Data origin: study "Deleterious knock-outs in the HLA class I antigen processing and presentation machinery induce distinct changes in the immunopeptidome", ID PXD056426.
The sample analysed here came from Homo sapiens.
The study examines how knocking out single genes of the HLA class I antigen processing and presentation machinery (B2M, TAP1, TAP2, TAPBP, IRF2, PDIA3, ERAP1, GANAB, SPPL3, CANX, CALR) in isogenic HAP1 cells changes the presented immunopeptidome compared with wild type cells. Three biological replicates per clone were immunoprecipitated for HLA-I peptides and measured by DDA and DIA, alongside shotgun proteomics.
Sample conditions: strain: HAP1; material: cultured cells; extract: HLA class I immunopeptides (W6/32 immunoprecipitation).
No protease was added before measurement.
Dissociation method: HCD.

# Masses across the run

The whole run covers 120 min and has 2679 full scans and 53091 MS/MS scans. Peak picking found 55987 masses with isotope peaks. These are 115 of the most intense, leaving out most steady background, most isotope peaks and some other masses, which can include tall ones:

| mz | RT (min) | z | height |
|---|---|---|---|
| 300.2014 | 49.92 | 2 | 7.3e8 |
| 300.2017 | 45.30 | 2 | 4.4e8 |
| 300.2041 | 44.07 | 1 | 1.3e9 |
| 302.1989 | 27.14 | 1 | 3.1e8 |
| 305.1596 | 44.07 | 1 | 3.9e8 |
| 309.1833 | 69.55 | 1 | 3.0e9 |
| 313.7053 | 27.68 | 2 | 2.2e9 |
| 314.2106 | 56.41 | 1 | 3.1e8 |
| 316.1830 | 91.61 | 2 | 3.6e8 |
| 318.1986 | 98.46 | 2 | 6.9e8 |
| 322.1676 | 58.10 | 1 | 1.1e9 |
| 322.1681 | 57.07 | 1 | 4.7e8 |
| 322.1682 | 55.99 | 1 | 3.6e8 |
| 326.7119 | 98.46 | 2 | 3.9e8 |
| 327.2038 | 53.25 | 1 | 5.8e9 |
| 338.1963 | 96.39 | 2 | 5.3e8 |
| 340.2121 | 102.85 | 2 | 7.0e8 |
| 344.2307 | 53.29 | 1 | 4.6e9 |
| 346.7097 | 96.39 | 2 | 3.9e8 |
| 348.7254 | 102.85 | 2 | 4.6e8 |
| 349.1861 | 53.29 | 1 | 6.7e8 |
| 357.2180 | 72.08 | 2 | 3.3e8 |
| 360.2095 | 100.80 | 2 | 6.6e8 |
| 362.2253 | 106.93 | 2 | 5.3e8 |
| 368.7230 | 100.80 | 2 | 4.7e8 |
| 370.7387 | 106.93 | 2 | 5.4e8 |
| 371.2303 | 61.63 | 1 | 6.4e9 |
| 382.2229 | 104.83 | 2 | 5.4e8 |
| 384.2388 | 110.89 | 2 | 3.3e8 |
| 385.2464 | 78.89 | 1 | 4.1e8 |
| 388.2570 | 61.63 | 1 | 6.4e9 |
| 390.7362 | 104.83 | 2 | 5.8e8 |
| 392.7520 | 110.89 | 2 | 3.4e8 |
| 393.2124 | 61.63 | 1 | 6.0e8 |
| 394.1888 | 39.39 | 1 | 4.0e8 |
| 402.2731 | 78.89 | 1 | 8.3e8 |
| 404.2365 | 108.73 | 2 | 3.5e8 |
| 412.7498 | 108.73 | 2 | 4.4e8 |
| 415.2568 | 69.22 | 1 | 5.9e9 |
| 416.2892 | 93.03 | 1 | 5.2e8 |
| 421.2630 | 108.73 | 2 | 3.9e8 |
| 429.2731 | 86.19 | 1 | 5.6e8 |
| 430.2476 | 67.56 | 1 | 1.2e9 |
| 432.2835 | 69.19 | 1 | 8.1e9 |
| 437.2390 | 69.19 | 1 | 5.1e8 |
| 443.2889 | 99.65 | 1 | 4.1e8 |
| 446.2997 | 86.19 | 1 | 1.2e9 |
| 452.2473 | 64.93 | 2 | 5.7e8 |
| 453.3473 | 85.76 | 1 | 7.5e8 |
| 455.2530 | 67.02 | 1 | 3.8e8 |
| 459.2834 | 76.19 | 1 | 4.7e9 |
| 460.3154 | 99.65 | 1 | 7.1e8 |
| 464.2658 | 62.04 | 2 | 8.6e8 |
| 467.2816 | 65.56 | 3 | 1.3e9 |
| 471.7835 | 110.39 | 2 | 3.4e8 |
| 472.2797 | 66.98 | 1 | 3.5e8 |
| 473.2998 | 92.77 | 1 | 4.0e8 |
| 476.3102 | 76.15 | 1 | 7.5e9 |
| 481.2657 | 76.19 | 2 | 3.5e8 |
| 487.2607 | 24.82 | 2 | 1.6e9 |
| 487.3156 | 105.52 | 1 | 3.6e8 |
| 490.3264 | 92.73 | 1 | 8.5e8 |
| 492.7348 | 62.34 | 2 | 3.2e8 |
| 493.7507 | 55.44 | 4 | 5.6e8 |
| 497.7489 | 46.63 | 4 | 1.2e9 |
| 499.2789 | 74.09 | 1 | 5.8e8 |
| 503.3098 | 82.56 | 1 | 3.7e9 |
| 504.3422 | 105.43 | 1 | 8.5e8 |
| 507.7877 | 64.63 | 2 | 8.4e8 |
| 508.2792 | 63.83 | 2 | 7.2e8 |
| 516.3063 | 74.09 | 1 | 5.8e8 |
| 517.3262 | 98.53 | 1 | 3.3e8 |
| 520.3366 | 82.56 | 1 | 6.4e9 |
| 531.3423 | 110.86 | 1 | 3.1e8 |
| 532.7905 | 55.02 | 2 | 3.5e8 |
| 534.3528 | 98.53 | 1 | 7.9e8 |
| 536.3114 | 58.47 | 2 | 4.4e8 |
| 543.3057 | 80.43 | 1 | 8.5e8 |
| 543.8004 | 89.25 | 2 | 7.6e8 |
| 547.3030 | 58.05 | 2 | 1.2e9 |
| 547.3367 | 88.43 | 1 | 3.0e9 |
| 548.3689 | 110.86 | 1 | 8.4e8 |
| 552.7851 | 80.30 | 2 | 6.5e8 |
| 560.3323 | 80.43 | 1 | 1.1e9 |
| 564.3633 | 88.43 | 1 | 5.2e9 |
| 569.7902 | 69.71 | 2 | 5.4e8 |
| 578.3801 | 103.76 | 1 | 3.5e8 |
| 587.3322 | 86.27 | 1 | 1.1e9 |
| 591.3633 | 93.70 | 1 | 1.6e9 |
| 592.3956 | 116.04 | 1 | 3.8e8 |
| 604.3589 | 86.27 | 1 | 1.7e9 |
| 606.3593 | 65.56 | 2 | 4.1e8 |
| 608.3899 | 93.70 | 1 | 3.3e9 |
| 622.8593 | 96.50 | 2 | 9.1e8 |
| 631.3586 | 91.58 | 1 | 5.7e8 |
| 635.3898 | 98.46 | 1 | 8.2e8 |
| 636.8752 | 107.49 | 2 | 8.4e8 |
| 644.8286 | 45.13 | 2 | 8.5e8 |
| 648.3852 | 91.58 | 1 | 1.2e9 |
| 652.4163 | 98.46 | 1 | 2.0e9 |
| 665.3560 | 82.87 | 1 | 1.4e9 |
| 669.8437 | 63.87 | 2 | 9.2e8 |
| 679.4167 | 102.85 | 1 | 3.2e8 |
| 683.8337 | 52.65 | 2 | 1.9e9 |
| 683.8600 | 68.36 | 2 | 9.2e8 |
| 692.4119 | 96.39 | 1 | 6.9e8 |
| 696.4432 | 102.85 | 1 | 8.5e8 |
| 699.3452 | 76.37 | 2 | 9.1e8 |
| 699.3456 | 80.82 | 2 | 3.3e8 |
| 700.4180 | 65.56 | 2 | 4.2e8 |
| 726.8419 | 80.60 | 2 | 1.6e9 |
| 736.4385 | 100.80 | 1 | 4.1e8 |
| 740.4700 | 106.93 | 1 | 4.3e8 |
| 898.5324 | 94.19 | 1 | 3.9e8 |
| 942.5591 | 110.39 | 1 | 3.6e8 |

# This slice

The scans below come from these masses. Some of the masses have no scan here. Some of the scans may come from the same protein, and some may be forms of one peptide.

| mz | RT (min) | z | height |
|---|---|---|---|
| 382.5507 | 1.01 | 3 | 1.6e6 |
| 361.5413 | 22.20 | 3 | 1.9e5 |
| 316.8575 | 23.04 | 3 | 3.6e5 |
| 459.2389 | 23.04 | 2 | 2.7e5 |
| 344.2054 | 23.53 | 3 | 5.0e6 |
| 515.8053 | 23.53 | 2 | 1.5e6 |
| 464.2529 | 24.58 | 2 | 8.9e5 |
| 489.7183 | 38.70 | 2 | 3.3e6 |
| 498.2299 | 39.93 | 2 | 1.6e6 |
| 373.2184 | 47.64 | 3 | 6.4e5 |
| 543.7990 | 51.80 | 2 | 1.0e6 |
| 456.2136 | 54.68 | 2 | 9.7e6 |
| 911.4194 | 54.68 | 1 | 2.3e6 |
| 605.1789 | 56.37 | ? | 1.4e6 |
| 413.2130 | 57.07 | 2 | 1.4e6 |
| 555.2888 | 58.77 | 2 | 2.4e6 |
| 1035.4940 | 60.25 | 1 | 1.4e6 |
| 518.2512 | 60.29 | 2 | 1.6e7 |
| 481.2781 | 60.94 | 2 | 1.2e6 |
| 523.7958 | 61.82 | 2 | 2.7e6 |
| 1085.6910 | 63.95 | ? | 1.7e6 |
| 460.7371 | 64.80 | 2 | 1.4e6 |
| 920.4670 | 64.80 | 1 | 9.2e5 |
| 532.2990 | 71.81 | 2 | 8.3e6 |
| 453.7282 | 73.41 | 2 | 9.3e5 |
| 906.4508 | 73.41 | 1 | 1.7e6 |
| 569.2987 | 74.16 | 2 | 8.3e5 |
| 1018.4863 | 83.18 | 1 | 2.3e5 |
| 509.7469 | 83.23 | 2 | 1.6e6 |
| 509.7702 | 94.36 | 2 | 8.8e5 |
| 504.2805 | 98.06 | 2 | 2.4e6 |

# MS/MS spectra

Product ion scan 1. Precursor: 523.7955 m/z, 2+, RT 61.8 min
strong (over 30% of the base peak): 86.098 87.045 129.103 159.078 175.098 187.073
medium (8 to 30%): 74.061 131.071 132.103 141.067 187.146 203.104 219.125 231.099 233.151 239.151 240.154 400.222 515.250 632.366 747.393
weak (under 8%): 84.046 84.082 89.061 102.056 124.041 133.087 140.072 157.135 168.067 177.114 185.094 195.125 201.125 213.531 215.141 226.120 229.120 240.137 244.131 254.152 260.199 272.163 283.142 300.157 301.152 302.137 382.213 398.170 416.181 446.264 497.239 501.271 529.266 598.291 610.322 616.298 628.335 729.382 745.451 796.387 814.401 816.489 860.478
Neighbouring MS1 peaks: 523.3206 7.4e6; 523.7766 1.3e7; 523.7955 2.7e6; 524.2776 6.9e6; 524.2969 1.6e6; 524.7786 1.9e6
Fragment assignments:
132.10: y(1) +L
260.20: y(2) +K
446.26: y(4) +GE
632.37: y(6) +SV
745.45: y(7) +I
816.49: y(8) +A
231.10: b(2) +TE
302.14: b(3) +A
74.06: a(1)
203.10: a(2)
226.12: int. SVG-H2O
244.13: int. SVG
254.15: int. AIS-H2O
272.16: int. AIS
84.05: Imm-E-H2O
84.08: Imm-K-NH3
86.10: Imm-L/I
102.06: Imm-E
Best hit: TEAISVGEKL
Reliability: high
Next best: none close
From: CCR4-NOT transcription complex subunit 10 (CNOT10, Q9H9A5)

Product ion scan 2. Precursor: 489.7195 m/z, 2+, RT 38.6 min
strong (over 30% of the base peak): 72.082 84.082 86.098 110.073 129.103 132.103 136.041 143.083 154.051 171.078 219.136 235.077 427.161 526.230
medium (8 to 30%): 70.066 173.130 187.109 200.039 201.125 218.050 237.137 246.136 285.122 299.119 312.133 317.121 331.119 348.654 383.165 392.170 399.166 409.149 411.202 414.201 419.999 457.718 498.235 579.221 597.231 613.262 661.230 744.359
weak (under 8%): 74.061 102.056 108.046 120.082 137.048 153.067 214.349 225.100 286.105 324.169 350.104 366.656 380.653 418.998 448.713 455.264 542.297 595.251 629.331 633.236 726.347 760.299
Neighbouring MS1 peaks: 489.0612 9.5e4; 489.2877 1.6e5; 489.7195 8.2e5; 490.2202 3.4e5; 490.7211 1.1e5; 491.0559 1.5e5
Fragment assignments:
132.10: y(1) +L
219.14: y(2) +S
455.26: y(4) +HV
542.30: y(5) +S
629.33: y(6) +S
744.36: y(7) +D
235.08: b(2) +SM[Oxidation]
350.10: b(3) +D
661.23: b(6) +SSH
331.12: b(6)^2
760.30: b(7) +V
380.65: b(7)^2
201.13: y(2)-H2O
726.35: y(7)-H2O
171.08: b(2)-CH4SO
286.11: b(3)-CH4SO
597.23: b(6)-CH4SO
633.24: a(6)
457.72: prec-CH4SO^2
312.13: int. SSH
324.17: int. SHV
411.20: int. SSHV
427.16: int. DSSH
72.08: Imm-V
86.10: Imm-L/I
110.07: Imm-H
Best hit: SM[Oxidation]DSSHVSL
Reliability: high
Next best: none close
From: Proliferating cell nuclear antigen (PCNA, P12004)

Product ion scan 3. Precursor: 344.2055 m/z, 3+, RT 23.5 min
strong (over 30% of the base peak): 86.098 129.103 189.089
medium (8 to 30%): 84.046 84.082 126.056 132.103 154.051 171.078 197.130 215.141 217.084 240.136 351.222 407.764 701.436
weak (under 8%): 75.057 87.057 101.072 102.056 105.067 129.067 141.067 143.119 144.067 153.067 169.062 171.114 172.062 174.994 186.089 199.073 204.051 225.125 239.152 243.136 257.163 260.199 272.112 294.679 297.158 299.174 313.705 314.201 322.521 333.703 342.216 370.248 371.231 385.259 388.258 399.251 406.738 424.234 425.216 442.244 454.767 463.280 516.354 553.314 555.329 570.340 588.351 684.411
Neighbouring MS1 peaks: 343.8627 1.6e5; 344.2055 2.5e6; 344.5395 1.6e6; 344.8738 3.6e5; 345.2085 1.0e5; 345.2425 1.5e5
Fragment assignments:
132.10: y(1) +L
260.20: y(2) +K
388.26: y(3) +Q
516.35: y(4) +K
701.44: y(6) +GQ
351.22: y(6)^2
407.76: y(7)^2 +I
217.08: b(2) +SE
370.25: y(3)-H2O
371.23: y(3)-NH3
314.20: y(5)-NH3^2
684.41: y(6)-NH3
399.25: y(7)-NH3^2
463.28: y(8)-H2O^2
199.07: b(2)-H2O
189.09: a(2)
143.12: int. IG-CO
171.11: int. IG
186.09: int. GQ
215.14: int. EI-CO
225.13: int. EI-H2O
243.14: int. EI
257.16: int. QK
299.17: int. IGQ
385.26: int. KQK
442.24: int. GQKQ
84.05: Imm-E-H2O
84.08: Imm-K-NH3
86.10: Imm-L/I
101.07: Imm-Q
102.06: Imm-E
Best hit: SEIGQKQKL
Reliability: high
Next best: none close
From: Beta-parvin (PARVB, Q9HBI1)

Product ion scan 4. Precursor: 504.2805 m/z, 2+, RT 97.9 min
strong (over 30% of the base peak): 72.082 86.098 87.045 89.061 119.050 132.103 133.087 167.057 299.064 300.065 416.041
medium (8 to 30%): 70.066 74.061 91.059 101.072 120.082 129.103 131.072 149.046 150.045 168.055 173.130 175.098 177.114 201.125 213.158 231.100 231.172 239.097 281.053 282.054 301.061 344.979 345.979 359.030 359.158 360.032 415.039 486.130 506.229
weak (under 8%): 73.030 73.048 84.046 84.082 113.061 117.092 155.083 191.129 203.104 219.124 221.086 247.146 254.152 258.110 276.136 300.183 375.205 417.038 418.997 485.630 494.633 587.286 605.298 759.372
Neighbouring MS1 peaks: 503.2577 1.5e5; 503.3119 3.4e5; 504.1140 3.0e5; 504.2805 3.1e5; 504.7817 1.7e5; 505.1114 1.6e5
Fragment assignments:
132.10: y(1) +L
231.17: y(2) +V
231.10: b(2) +TE
359.16: b(3) +Q
506.23: b(4) +F
605.30: b(5) +V
213.16: y(2)-H2O
587.29: b(5)-H2O
759.37: b(7)-H2O
74.06: a(1)
203.10: a(2)
375.21: int. QFV
72.08: Imm-V
84.05: Imm-E-H2O
86.10: Imm-L/I
101.07: Imm-Q
120.08: Imm-F
Best hit: TEQFVATVL
Reliability: high
Next best: none close
From: Integrator complex assembly factor BRAT1 (BRAT1, Q6PJG6)

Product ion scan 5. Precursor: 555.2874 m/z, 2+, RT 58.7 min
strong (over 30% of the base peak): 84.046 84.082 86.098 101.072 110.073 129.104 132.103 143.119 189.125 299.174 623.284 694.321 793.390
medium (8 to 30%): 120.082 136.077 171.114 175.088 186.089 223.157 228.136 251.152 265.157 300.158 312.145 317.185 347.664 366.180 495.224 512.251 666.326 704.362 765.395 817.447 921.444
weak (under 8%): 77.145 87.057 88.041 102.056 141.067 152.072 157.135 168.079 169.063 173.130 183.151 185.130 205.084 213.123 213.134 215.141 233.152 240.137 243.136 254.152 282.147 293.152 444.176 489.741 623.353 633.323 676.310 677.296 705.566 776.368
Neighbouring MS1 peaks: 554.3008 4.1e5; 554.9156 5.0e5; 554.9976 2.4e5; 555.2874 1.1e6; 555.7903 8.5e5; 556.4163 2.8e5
Fragment assignments:
132.10: y(1) +L
189.13: y(2) +G
317.19: y(3) +Q
251.15: b(2) +HL
366.18: b(3) +D
495.22: b(4) +E
623.28: b(5) +Q
312.15: b(5)^2
694.32: b(6) +A
347.66: b(6)^2
793.39: b(7) +V
921.44: b(8) +Q
489.74: b(9)^2 +G
171.11: y(2)-H2O
299.17: y(3)-H2O
300.16: y(3)-NH3
676.31: b(6)-H2O
677.30: b(6)-NH3
776.37: b(7)-NH3
223.16: a(2)
666.33: a(6)
765.40: a(7)
186.09: int. QG
228.14: int. VQ
444.18: int. DEQA
84.05: Imm-E-H2O
86.10: Imm-L/I
88.04: Imm-D
101.07: Imm-Q
102.06: Imm-E
110.07: Imm-H
Best hit: HLDEQAVQGL
Reliability: high
Next best: none close
From: Tubulin-specific chaperone D (TBCD, Q9BTW9)

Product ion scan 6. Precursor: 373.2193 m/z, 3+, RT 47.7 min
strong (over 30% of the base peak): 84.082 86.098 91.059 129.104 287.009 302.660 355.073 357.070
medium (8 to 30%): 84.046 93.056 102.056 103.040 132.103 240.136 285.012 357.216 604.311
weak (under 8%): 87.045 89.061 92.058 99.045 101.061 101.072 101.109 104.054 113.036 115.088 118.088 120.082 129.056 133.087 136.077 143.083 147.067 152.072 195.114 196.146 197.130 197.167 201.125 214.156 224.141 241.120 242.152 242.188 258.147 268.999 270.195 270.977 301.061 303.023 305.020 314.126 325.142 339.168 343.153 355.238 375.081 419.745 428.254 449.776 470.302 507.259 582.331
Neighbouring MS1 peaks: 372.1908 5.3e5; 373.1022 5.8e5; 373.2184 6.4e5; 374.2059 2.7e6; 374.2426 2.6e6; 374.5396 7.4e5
Fragment assignments:
132.10: y(1) +L
258.15: b(2) +KE
357.22: b(3) +V
470.30: b(4) +L
428.25: b(7)^2 +QKE
240.14: b(2)-H2O
241.12: b(2)-NH3
419.75: b(7)-NH3^2
101.11: a(1)
84.05: Imm-E-H2O
84.08: Imm-K-NH3
86.10: Imm-L/I
101.07: Imm-Q
102.06: Imm-E
104.05: Imm-M
Best hit: KEVLQKEML
Reliability: high
Next best: none close
From: DNA-directed RNA polymerase II subunit RPB2 (POLR2B, P30876)

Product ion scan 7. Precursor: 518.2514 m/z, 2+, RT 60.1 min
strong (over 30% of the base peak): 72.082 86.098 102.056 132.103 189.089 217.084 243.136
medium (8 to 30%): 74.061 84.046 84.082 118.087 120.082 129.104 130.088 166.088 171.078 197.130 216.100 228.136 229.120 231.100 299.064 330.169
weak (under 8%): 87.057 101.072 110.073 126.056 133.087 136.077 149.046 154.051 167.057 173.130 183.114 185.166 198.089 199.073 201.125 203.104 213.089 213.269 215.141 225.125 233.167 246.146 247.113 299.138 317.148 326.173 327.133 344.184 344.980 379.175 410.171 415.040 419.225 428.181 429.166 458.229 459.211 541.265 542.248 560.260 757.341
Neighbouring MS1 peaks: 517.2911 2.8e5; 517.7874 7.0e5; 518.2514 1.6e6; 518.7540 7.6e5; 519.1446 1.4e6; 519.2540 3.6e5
Fragment assignments:
132.10: y(1) +L
217.08: b(2) +SE
330.17: b(3) +I
459.21: b(4) +E
560.26: b(5) +T
243.14: y(2)-H2O
344.18: y(3)-H2O
458.23: y(4)-H2O
199.07: b(2)-H2O
542.25: b(5)-H2O
757.34: b(7)-H2O
189.09: a(2)
198.09: int. TN-H2O
203.10: int. ET-CO
213.09: int. ET-H2O
216.10: int. TN
231.10: int. ET
299.14: int. TNT-H2O
317.15: int. TNT
74.06: Imm-T
84.05: Imm-E-H2O
86.10: Imm-L/I
87.06: Imm-N
102.06: Imm-E
Best hit: SEIETNTEL
Reliability: high
Next best: none close
From: Zinc finger protein 318 (ZNF318, Q5VUA4)

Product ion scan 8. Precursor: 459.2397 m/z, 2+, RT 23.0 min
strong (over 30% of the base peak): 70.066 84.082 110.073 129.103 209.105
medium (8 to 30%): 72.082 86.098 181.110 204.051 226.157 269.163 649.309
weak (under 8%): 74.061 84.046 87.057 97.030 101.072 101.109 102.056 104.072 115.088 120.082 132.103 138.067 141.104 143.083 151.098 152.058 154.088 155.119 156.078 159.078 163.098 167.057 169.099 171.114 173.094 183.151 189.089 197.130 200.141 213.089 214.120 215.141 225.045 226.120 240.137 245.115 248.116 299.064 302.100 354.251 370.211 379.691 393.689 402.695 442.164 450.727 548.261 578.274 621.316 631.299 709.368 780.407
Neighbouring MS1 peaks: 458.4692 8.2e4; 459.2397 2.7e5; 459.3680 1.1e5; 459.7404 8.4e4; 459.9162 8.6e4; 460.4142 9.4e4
Fragment assignments:
132.10: y(1) +L
269.16: y(2) +H
370.21: y(3) +T
709.37: y(7)
780.41: y(8) +A
209.11: b(2) +HA
548.26: b(6)
649.31: b(7) +T
393.69: b(8)^2 +H
248.12: b(3)-H2O
631.30: b(7)-H2O
181.11: a(2)
621.32: a(7)
450.73: prec-NH3^2
226.12: int. AGP
70.07: Imm-P
74.06: Imm-T
86.10: Imm-L/I
87.06: Imm-N
110.07: Imm-H
Best hit: HAGPANTHL
Reliability: high
Next best: none close
From: Homer protein homolog 2 (HOMER2, Q9NSB8)

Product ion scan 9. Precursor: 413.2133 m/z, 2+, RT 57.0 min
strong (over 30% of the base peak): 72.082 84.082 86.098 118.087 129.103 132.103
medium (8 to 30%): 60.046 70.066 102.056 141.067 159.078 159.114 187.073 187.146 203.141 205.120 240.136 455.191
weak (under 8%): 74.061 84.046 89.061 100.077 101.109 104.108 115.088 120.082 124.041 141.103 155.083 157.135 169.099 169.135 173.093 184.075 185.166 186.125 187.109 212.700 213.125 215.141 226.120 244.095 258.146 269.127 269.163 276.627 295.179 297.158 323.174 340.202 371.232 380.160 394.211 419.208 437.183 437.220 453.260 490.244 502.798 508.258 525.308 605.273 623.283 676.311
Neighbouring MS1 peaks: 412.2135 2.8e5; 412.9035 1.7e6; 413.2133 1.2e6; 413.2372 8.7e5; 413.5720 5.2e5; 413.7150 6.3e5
Fragment assignments:
132.10: y(1) +L
203.14: y(2) +A
371.23: y(4) +PA
525.31: y(6) +PG
187.07: b(2) +GE
244.10: b(3) +G
455.19: b(6) +GPG
623.28: b(8) +PA
380.16: b(5)-H2O
437.18: b(6)-H2O
605.27: b(8)-H2O
676.31: b(9)-H2O
159.08: a(2)
226.12: int. GPA
240.14: int. PAA
269.13: int. GGPG
297.16: int. GPAA
323.17: int. PGPA
394.21: int. PGPAA
70.07: Imm-P
84.05: Imm-E-H2O
86.10: Imm-L/I
102.06: Imm-E
Best hit: GEGGPGPAAL
Reliability: high
Next best: none close
From: 18S rRNA aminocarboxypropyltransferase (TSR3, Q9UJK0)

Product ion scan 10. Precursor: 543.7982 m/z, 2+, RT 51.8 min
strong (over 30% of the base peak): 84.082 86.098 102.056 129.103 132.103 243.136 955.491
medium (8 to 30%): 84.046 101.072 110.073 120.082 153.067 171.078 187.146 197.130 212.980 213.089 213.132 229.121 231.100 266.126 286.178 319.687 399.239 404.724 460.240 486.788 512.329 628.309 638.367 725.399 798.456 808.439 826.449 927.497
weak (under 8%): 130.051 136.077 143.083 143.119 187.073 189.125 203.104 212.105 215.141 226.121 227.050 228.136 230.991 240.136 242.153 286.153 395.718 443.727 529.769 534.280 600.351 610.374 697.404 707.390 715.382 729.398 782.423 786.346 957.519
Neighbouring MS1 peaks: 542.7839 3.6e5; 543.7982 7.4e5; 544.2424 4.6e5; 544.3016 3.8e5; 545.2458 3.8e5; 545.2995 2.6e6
Fragment assignments:
132.10: y(1) +I
243.14: b(2) +EL
399.24: b(3) +R
697.40: b(6) +IQG
826.45: b(7) +E
955.49: b(8) +E
808.44: b(7)-H2O
404.72: b(7)-H2O^2
102.06: a(1)
215.14: a(2)
798.46: a(7)
927.50: a(8)
84.05: Imm-E-H2O
86.10: Imm-L/I
101.07: Imm-Q
Best hit: ELRIQGEEI
Reliability: high
Next best: none close
From: Basement membrane-specific heparan sulfate proteoglycan core protein (HSPG2, P98160)

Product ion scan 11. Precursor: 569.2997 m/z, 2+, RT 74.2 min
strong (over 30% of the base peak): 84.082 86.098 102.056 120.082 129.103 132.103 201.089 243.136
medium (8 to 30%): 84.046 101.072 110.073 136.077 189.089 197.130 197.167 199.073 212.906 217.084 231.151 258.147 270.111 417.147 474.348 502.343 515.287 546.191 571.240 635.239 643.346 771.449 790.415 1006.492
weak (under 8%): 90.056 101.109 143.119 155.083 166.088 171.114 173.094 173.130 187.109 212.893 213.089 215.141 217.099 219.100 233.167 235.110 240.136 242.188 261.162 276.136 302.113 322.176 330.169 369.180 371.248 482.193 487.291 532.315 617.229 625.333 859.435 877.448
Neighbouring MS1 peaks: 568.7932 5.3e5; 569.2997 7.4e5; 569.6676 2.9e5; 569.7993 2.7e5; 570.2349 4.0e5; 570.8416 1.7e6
Fragment assignments:
132.10: y(1) +L
258.15: b(2) +KE
515.29: b(5) +SGI
643.35: b(6) +Q
322.18: b(6)^2
790.42: b(7) +F
877.45: b(8) +S
1006.49: b(9) +E
243.14: y(2)-H2O
330.17: y(3)-H2O
240.14: b(2)-H2O
625.33: b(6)-H2O
859.44: b(8)-H2O
101.11: a(1)
487.29: a(5)
84.05: Imm-E-H2O
84.08: Imm-K-NH3
86.10: Imm-L/I
101.07: Imm-Q
102.06: Imm-E
120.08: Imm-F
Best hit: KESGIQFSEL
Reliability: high
Next best: none close
From: Lysine-specific histone demethylase 2 (KDM1B, Q8NB78)

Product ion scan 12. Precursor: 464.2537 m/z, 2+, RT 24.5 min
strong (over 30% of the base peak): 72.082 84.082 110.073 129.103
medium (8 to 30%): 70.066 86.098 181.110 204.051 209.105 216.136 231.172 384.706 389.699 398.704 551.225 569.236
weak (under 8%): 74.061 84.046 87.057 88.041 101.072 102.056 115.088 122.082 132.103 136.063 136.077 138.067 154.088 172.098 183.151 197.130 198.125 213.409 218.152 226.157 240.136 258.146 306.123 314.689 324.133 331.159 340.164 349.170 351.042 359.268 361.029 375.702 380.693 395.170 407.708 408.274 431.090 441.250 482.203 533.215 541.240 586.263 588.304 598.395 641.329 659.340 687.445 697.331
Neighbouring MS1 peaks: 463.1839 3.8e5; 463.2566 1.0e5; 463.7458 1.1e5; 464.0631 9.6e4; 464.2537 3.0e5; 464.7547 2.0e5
Fragment assignments:
132.10: y(1) +L
231.17: y(2) +V
359.27: y(3) +K
209.11: b(2) +HA
324.13: b(3) +D
395.17: b(4) +A
482.20: b(5) +S
569.24: b(6) +S
697.33: b(7) +K
349.17: b(7)^2
398.70: b(8)^2 +V
306.12: b(3)-H2O
551.23: b(6)-H2O
340.16: b(7)-H2O^2
389.70: b(8)-H2O^2
181.11: a(2)
541.24: a(6)
198.13: int. SK-H2O
216.14: int. SK
72.08: Imm-V
84.08: Imm-K-NH3
86.10: Imm-L/I
88.04: Imm-D
110.07: Imm-H
Best hit: HADASSKVL
Reliability: high
Next best: none close
From: DNA polymerase lambda (POLL, Q9UGP5)

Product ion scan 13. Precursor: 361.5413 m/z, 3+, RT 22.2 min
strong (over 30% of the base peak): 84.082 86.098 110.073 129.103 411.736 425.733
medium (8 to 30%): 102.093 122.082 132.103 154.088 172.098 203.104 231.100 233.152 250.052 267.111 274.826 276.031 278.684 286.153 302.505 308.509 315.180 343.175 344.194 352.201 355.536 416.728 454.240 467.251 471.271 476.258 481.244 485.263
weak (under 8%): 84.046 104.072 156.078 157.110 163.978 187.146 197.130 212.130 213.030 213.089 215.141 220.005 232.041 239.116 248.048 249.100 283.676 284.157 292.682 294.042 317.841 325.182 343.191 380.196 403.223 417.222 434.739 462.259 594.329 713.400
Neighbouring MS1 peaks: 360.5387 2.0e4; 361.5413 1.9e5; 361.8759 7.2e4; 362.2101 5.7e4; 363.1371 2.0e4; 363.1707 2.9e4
Fragment assignments:
132.10: y(1) +L
233.15: y(2) +T
286.15: b(2) +RE
343.18: b(3) +G
471.27: b(4) +K
292.68: b(5)^2 +L
713.40: b(6) +E
425.73: b(7)^2 +H
476.26: b(8)^2 +T
215.14: y(2)-H2O
352.20: y(3)-H2O
481.24: y(4)-H2O
594.33: y(5)-H2O
454.24: b(4)-NH3
283.68: b(5)-H2O^2
416.73: b(7)-H2O^2
417.22: b(7)-NH3^2
467.25: b(8)-H2O^2
315.18: a(3)
355.54: prec-H2O^3
239.12: int. HT
249.10: int. EH-H2O
267.11: int. EH
380.20: int. LEH
84.05: Imm-E-H2O
84.08: Imm-K-NH3
86.10: Imm-L/I
110.07: Imm-H
Best hit: REGKLEHTL
Reliability: high
Next best: none close
From: Calcium-transporting ATPase type 2C member 1 (ATP2C1, P98194)

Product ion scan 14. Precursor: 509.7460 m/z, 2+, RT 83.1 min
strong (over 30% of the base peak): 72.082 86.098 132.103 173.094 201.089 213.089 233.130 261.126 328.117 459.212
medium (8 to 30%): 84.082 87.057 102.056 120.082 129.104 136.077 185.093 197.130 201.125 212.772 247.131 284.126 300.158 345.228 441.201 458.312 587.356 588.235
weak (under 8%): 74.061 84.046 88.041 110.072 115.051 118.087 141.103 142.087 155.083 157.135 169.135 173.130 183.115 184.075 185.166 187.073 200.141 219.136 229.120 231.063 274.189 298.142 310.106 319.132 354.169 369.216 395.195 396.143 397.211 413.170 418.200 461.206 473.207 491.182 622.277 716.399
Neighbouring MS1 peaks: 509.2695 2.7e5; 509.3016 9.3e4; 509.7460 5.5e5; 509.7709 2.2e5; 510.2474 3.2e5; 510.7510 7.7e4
Fragment assignments:
132.10: y(1) +L
247.13: y(2) +D
459.21: y(4) +PD
622.28: y(5) +Y
201.09: b(2) +AE
300.16: b(3) +V
397.21: b(4) +P
229.12: y(2)-H2O
441.20: y(4)-H2O
173.09: a(2)
369.22: a(4)
169.14: int. VP-CO
185.09: int. PD-CO
197.13: int. VP
213.09: int. PD
231.06: int. DD
233.13: int. PY-CO
261.13: int. PY
328.12: int. PDD
473.21: int. PYPD
491.18: int. YPDD
588.24: int. PYPDD
72.08: Imm-V
84.05: Imm-E-H2O
86.10: Imm-L/I
88.04: Imm-D
102.06: Imm-E
136.08: Imm-Y
Best hit: AEVPYPDDL
Reliability: high
Next best: none close
From: Superkiller complex protein 2 (SKIC2, Q15477)

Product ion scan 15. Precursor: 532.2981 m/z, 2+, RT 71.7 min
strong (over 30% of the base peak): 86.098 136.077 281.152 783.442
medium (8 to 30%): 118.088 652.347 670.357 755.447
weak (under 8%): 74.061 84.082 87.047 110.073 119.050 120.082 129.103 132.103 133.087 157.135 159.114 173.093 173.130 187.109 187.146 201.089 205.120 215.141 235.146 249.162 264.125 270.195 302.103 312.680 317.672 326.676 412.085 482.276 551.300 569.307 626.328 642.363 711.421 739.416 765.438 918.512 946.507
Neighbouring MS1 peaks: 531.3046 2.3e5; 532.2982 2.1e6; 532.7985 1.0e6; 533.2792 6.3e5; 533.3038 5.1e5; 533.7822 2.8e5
Fragment assignments: -
Best hit: not identified

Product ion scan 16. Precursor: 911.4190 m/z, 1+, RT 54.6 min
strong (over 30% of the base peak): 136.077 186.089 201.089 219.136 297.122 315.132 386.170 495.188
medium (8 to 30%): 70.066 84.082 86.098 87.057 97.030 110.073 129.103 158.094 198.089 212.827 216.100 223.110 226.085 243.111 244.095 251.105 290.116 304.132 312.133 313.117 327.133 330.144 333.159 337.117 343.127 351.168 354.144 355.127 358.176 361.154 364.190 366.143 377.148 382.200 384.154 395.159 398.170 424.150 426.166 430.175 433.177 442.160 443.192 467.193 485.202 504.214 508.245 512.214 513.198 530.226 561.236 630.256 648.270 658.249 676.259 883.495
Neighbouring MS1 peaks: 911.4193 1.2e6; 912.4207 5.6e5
Fragment assignments:
219.14: y(2) +SL
382.20: y(3) +Y
201.09: b(2) +AE
315.13: b(3) +N
386.17: b(4) +A
443.19: b(5) +G
530.23: b(6) +S
364.19: y(3)-H2O
508.25: y(5)-H2O
426.17: b(5)-NH3
512.21: b(6)-H2O
513.20: b(6)-NH3
676.26: b(7)-NH3
358.18: a(4)
198.09: int. AGS-H2O
216.10: int. AGS
243.11: int. NAG
330.14: int. NAGS
395.16: int. GSYS
86.10: Imm-L/I
87.06: Imm-N
136.08: Imm-Y
Best hit: AENAGSYSL
Reliability: high
Next best: none close
From: G/T mismatch-specific thymine DNA glycosylase (TDG, Q13569)

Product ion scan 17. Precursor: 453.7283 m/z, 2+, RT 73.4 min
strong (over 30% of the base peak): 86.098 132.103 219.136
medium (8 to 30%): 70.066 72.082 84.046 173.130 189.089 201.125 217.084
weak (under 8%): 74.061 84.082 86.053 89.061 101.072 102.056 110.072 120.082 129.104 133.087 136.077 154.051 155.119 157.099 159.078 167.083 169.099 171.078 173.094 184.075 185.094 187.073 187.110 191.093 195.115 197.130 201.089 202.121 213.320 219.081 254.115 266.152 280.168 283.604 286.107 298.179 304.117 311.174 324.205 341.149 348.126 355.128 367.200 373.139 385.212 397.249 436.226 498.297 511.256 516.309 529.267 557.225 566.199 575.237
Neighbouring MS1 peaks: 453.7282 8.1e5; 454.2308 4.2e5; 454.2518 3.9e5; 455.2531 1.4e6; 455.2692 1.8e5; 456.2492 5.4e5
Fragment assignments:
132.10: y(1) +L
219.14: y(2) +S
516.31: y(5) +PSL
217.08: b(2) +SE
304.12: b(3) +S
575.24: b(6) +SPS
201.13: y(2)-H2O
498.30: y(5)-H2O
286.11: b(3)-H2O
373.14: b(4)-H2O
557.23: b(6)-H2O
189.09: a(2)
157.10: int. SP-CO
167.08: int. SP-H2O
185.09: int. SP
280.17: int. PSL-H2O
298.18: int. PSL
385.21: int. SPSL
70.07: Imm-P
84.05: Imm-E-H2O
86.10: Imm-L/I
102.06: Imm-E
Best hit: SESSPSLSL
Reliability: high
Next best: none close
From: Histone-lysine N-methyltransferase ASH1L (ASH1L, Q9NR48)

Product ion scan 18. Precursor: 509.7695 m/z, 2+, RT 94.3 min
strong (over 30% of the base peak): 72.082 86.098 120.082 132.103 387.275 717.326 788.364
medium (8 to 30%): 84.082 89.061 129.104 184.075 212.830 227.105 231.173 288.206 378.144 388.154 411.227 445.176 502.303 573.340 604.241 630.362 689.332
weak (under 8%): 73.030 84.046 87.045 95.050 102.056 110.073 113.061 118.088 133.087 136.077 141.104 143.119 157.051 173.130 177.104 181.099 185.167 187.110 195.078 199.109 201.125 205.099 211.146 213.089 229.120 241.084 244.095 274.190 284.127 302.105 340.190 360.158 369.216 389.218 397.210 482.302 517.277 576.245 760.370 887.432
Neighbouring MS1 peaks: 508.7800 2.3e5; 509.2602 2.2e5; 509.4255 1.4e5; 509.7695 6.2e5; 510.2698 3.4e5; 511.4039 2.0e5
Fragment assignments:
132.10: y(1) +L
231.17: y(2) +V
241.08: b(2) +[Gln->pyro-Glu]-QE
378.14: b(3) +H
604.24: b(5) +PE
717.33: b(6) +L
788.36: b(7) +A
887.43: b(8) +V
84.05: a(1)
213.09: a(2)
576.25: a(5)
689.33: a(6)
760.37: a(7)
199.11: int. PE-CO
227.11: int. PE
340.19: int. PEL
411.23: int. PELA
72.08: Imm-V
86.10: Imm-L/I
102.06: Imm-E
110.07: Imm-H
Best hit: [Gln->pyro-Glu]-QEHPELAVL
Reliability: high
Next best: none close
From: Bifunctional arginine demethylase and lysyl-hydroxylase JMJD6 (JMJD6, Q6NYC1)

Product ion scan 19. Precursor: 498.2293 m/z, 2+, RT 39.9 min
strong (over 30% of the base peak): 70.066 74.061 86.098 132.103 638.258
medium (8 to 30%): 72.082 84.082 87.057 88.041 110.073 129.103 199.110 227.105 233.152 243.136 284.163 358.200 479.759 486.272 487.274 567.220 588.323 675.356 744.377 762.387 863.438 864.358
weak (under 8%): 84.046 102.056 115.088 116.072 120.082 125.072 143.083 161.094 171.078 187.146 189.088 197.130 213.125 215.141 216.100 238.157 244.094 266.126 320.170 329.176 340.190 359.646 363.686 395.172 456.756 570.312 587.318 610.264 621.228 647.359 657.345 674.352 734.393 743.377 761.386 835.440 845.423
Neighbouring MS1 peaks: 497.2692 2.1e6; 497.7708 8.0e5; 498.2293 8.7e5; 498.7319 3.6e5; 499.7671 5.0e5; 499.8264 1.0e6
Fragment assignments:
132.10: y(1) +L
358.20: y(3) +PE
244.09: b(2) +NE
567.22: b(5) +EHG
638.26: b(6) +A
864.36: b(8) +PE
243.14: y(2)-H2O
340.19: y(3)-H2O
621.23: b(6)-NH3
359.65: b(7)-NH3^2
87.06: a(1)
216.10: a(2)
610.26: a(6)
199.11: int. PE-CO
227.11: int. PE
266.13: int. HGA
395.17: int. EHGA
70.07: Imm-P
84.05: Imm-E-H2O
86.10: Imm-L/I
102.06: Imm-E
110.07: Imm-H
Best hit: NEEHGAPEL
Reliability: high
Next best: none close
From: F-box only protein 42 (FBXO42, Q6P3S6)

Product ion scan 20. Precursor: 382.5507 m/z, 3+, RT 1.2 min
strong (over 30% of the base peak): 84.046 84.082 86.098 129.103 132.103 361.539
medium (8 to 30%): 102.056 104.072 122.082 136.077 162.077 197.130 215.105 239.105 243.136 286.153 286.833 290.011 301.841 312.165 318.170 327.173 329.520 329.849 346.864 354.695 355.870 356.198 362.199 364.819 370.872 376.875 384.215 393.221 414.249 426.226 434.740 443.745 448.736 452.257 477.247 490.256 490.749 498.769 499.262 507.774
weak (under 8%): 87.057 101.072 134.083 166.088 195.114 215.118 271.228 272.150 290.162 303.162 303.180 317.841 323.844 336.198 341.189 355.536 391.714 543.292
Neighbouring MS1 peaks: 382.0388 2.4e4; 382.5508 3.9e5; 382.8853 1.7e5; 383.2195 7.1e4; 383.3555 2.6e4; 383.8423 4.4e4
Fragment assignments:
132.10: y(1) +L
286.15: b(2) +RE
414.25: b(3) +K
543.29: b(4) +E
272.15: b(4)^2
336.20: b(5)^2 +K
393.22: b(6)^2 +N
443.75: b(7)^2 +T
507.77: b(8)^2 +Q
243.14: y(2)-NH3
384.22: b(6)-H2O^2
434.74: b(7)-H2O^2
498.77: b(8)-H2O^2
499.26: b(8)-NH3^2
376.88: prec-NH3^3
84.05: Imm-E-H2O
84.08: Imm-K-NH3
86.10: Imm-L/I
87.06: Imm-N
101.07: Imm-Q
102.06: Imm-E
Best hit: REKEKNTQL
Reliability: high
Next best: none close
From: Homer protein homolog 2 (HOMER2, Q9NSB8)

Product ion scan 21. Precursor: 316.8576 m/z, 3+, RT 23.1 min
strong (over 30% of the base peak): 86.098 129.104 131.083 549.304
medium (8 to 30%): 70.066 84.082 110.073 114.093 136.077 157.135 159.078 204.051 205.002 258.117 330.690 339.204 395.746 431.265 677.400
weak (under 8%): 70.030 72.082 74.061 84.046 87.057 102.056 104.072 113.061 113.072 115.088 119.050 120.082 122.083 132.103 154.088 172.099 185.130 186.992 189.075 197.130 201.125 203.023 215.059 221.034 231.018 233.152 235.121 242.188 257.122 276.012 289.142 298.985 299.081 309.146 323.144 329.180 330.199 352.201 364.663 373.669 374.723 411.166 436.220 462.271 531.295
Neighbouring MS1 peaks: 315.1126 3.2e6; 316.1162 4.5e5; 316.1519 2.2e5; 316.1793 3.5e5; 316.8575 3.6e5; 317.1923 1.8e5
Fragment assignments:
132.10: y(1) +L
462.27: y(4) +SRS
549.30: y(5) +S
677.40: y(6) +K
339.20: y(6)^2
395.75: y(7)^2 +L
431.27: y(8)^2 +A
159.08: b(2) +SA
114.09: y(1)-H2O
201.13: y(2)-H2O
531.30: y(5)-H2O
330.20: y(6)-H2O^2
330.69: y(6)-NH3^2
131.08: a(2)
84.08: Imm-K-NH3
86.10: Imm-L/I
Best hit: SALKSSRSL
Reliability: high
Next best: none close
From: Large ribosomal subunit protein uL29m (MRPL47, Q9HD33)

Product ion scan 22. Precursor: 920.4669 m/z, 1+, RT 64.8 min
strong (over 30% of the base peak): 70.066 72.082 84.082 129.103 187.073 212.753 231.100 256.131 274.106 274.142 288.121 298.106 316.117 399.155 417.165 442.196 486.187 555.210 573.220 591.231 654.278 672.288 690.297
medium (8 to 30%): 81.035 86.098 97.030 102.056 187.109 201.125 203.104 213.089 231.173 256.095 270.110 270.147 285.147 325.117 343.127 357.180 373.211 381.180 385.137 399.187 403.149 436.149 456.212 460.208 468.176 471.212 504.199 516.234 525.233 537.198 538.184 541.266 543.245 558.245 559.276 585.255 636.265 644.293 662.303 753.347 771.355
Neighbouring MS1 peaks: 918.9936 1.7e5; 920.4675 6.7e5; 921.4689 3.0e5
Fragment assignments:
231.17: y(2) +VL
231.10: b(2) +TE
288.12: b(3) +G
417.17: b(4) +E
504.20: b(5) +S
591.23: b(6) +S
690.30: b(7) +V
399.16: b(4)-H2O
486.19: b(5)-H2O
573.22: b(6)-H2O
672.29: b(7)-H2O
771.36: b(8)-H2O
203.10: a(2)
662.30: a(7)
256.10: int. GES-H2O
256.13: int. SSV-H2O
274.11: int. GES
274.14: int. SSV
298.11: int. EGE-H2O
316.12: int. EGE
373.21: int. SSVV
403.15: int. EGES
72.08: Imm-V
86.10: Imm-L/I
102.06: Imm-E
Best hit: TEGESSVVL
Reliability: high
Next best: none close
From: Integrator complex assembly factor BRAT1 (BRAT1, Q6PJG6)

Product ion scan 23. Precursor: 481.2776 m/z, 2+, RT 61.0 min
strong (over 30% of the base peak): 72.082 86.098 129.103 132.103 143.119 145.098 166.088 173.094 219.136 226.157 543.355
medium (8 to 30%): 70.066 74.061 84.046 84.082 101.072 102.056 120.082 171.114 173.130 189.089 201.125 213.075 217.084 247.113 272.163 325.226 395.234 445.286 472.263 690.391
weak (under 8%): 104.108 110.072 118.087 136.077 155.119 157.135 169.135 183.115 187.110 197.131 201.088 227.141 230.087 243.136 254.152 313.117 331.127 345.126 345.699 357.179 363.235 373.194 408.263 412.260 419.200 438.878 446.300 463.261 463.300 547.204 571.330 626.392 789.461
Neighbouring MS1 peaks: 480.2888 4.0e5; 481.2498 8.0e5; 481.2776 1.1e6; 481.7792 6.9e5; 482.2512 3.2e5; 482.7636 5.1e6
Fragment assignments:
132.10: y(1) +L
219.14: y(2) +S
446.30: y(4) +KV
543.36: y(5) +P
690.39: y(6) +M[Oxidation]
345.70: y(6)^2
789.46: y(7) +V
395.23: y(7)^2
173.09: b(2) +TA
272.16: b(3) +V
419.20: b(4) +M[Oxidation]
201.13: y(2)-H2O
626.39: y(6)-CH4SO
363.24: y(7)-CH4SO^2
254.15: b(3)-H2O
74.06: a(1)
145.10: a(2)
143.12: int. AV-CO
171.11: int. AV
187.11: int. VS
226.16: int. PK
247.11: int. VM[Oxidation]
325.23: int. PKV
373.19: int. M[Oxidation]PK
412.26: int. PKVS
472.26: int. VM[Oxidation]PK
70.07: Imm-P
72.08: Imm-V
84.08: Imm-K-NH3
86.10: Imm-L/I
Best hit: TAVM[Oxidation]PKVSL
Reliability: high
Next best: none close
From: S phase cyclin A-associated protein in the endoplasmic reticulum (SCAPER, Q9BY12)

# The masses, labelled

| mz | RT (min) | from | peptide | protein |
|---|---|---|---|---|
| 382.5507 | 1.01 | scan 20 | REKEKNTQL | HOMER2 |
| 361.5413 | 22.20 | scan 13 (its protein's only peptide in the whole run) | REGKLEHTL | ATP2C1 (rests on one peptide) |
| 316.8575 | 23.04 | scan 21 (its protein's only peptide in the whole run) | SALKSSRSL | MRPL47 (rests on one peptide) |
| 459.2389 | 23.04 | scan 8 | HAGPANTHL | HOMER2 |
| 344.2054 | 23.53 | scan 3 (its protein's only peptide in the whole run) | SEIGQKQKL | PARVB (rests on one peptide) |
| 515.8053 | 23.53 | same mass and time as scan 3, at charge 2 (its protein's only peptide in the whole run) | SEIGQKQKL | PARVB (rests on one peptide) |
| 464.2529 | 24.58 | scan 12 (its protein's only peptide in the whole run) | HADASSKVL | POLL (rests on one peptide) |
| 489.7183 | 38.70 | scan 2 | SM[Oxidation]DSSHVSL | PCNA |
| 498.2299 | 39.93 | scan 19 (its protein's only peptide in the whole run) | NEEHGAPEL | FBXO42 (rests on one peptide) |
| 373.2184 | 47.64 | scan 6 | KEVLQKEML | POLR2B |
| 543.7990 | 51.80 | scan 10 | ELRIQGEEI | HSPG2 |
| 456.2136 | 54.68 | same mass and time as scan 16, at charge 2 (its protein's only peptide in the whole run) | AENAGSYSL | TDG (rests on one peptide) |
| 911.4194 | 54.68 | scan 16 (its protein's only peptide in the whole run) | AENAGSYSL | TDG (rests on one peptide) |
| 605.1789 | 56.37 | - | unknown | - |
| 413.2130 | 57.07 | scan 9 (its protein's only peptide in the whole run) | GEGGPGPAAL | TSR3 (rests on one peptide) |
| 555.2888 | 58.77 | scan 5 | HLDEQAVQGL | TBCD |
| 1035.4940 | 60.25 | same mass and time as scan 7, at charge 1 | SEIETNTEL | ZNF318 |
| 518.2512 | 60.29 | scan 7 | SEIETNTEL | ZNF318 |
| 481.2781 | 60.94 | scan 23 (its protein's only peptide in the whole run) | TAVM[Oxidation]PKVSL | SCAPER (rests on one peptide) |
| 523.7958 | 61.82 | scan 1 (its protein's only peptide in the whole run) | TEAISVGEKL | CNOT10 (rests on one peptide) |
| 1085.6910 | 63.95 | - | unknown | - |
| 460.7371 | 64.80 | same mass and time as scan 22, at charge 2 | TEGESSVVL | BRAT1 |
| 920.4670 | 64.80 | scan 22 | TEGESSVVL | BRAT1 |
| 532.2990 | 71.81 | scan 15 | unknown | - |
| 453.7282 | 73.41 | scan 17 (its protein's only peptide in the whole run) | SESSPSLSL | ASH1L (rests on one peptide) |
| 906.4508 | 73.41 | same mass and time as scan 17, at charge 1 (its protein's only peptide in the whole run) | SESSPSLSL | ASH1L (rests on one peptide) |
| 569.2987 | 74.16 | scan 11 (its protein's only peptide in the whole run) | KESGIQFSEL | KDM1B (rests on one peptide) |
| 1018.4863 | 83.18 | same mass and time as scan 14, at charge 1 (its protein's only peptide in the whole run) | AEVPYPDDL | SKIC2 (rests on one peptide) |
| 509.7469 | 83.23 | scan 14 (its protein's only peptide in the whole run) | AEVPYPDDL | SKIC2 (rests on one peptide) |
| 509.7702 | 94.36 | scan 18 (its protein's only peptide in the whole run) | [Gln->pyro-Glu]-QEHPELAVL | JMJD6 (rests on one peptide) |
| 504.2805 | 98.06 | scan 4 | TEQFVATVL | BRAT1 |

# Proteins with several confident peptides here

- Scans 4 and 22: 2 peptides of Integrator complex assembly factor BRAT1 (BRAT1, Q6PJG6). These scans cover residues 40-48 and 631-639 of its 821 residues.
- Scans 8 and 20: 2 peptides of Homer protein homolog 2 (HOMER2, Q9NSB8). These scans cover residues 154-162 and 241-249 of its 354 residues.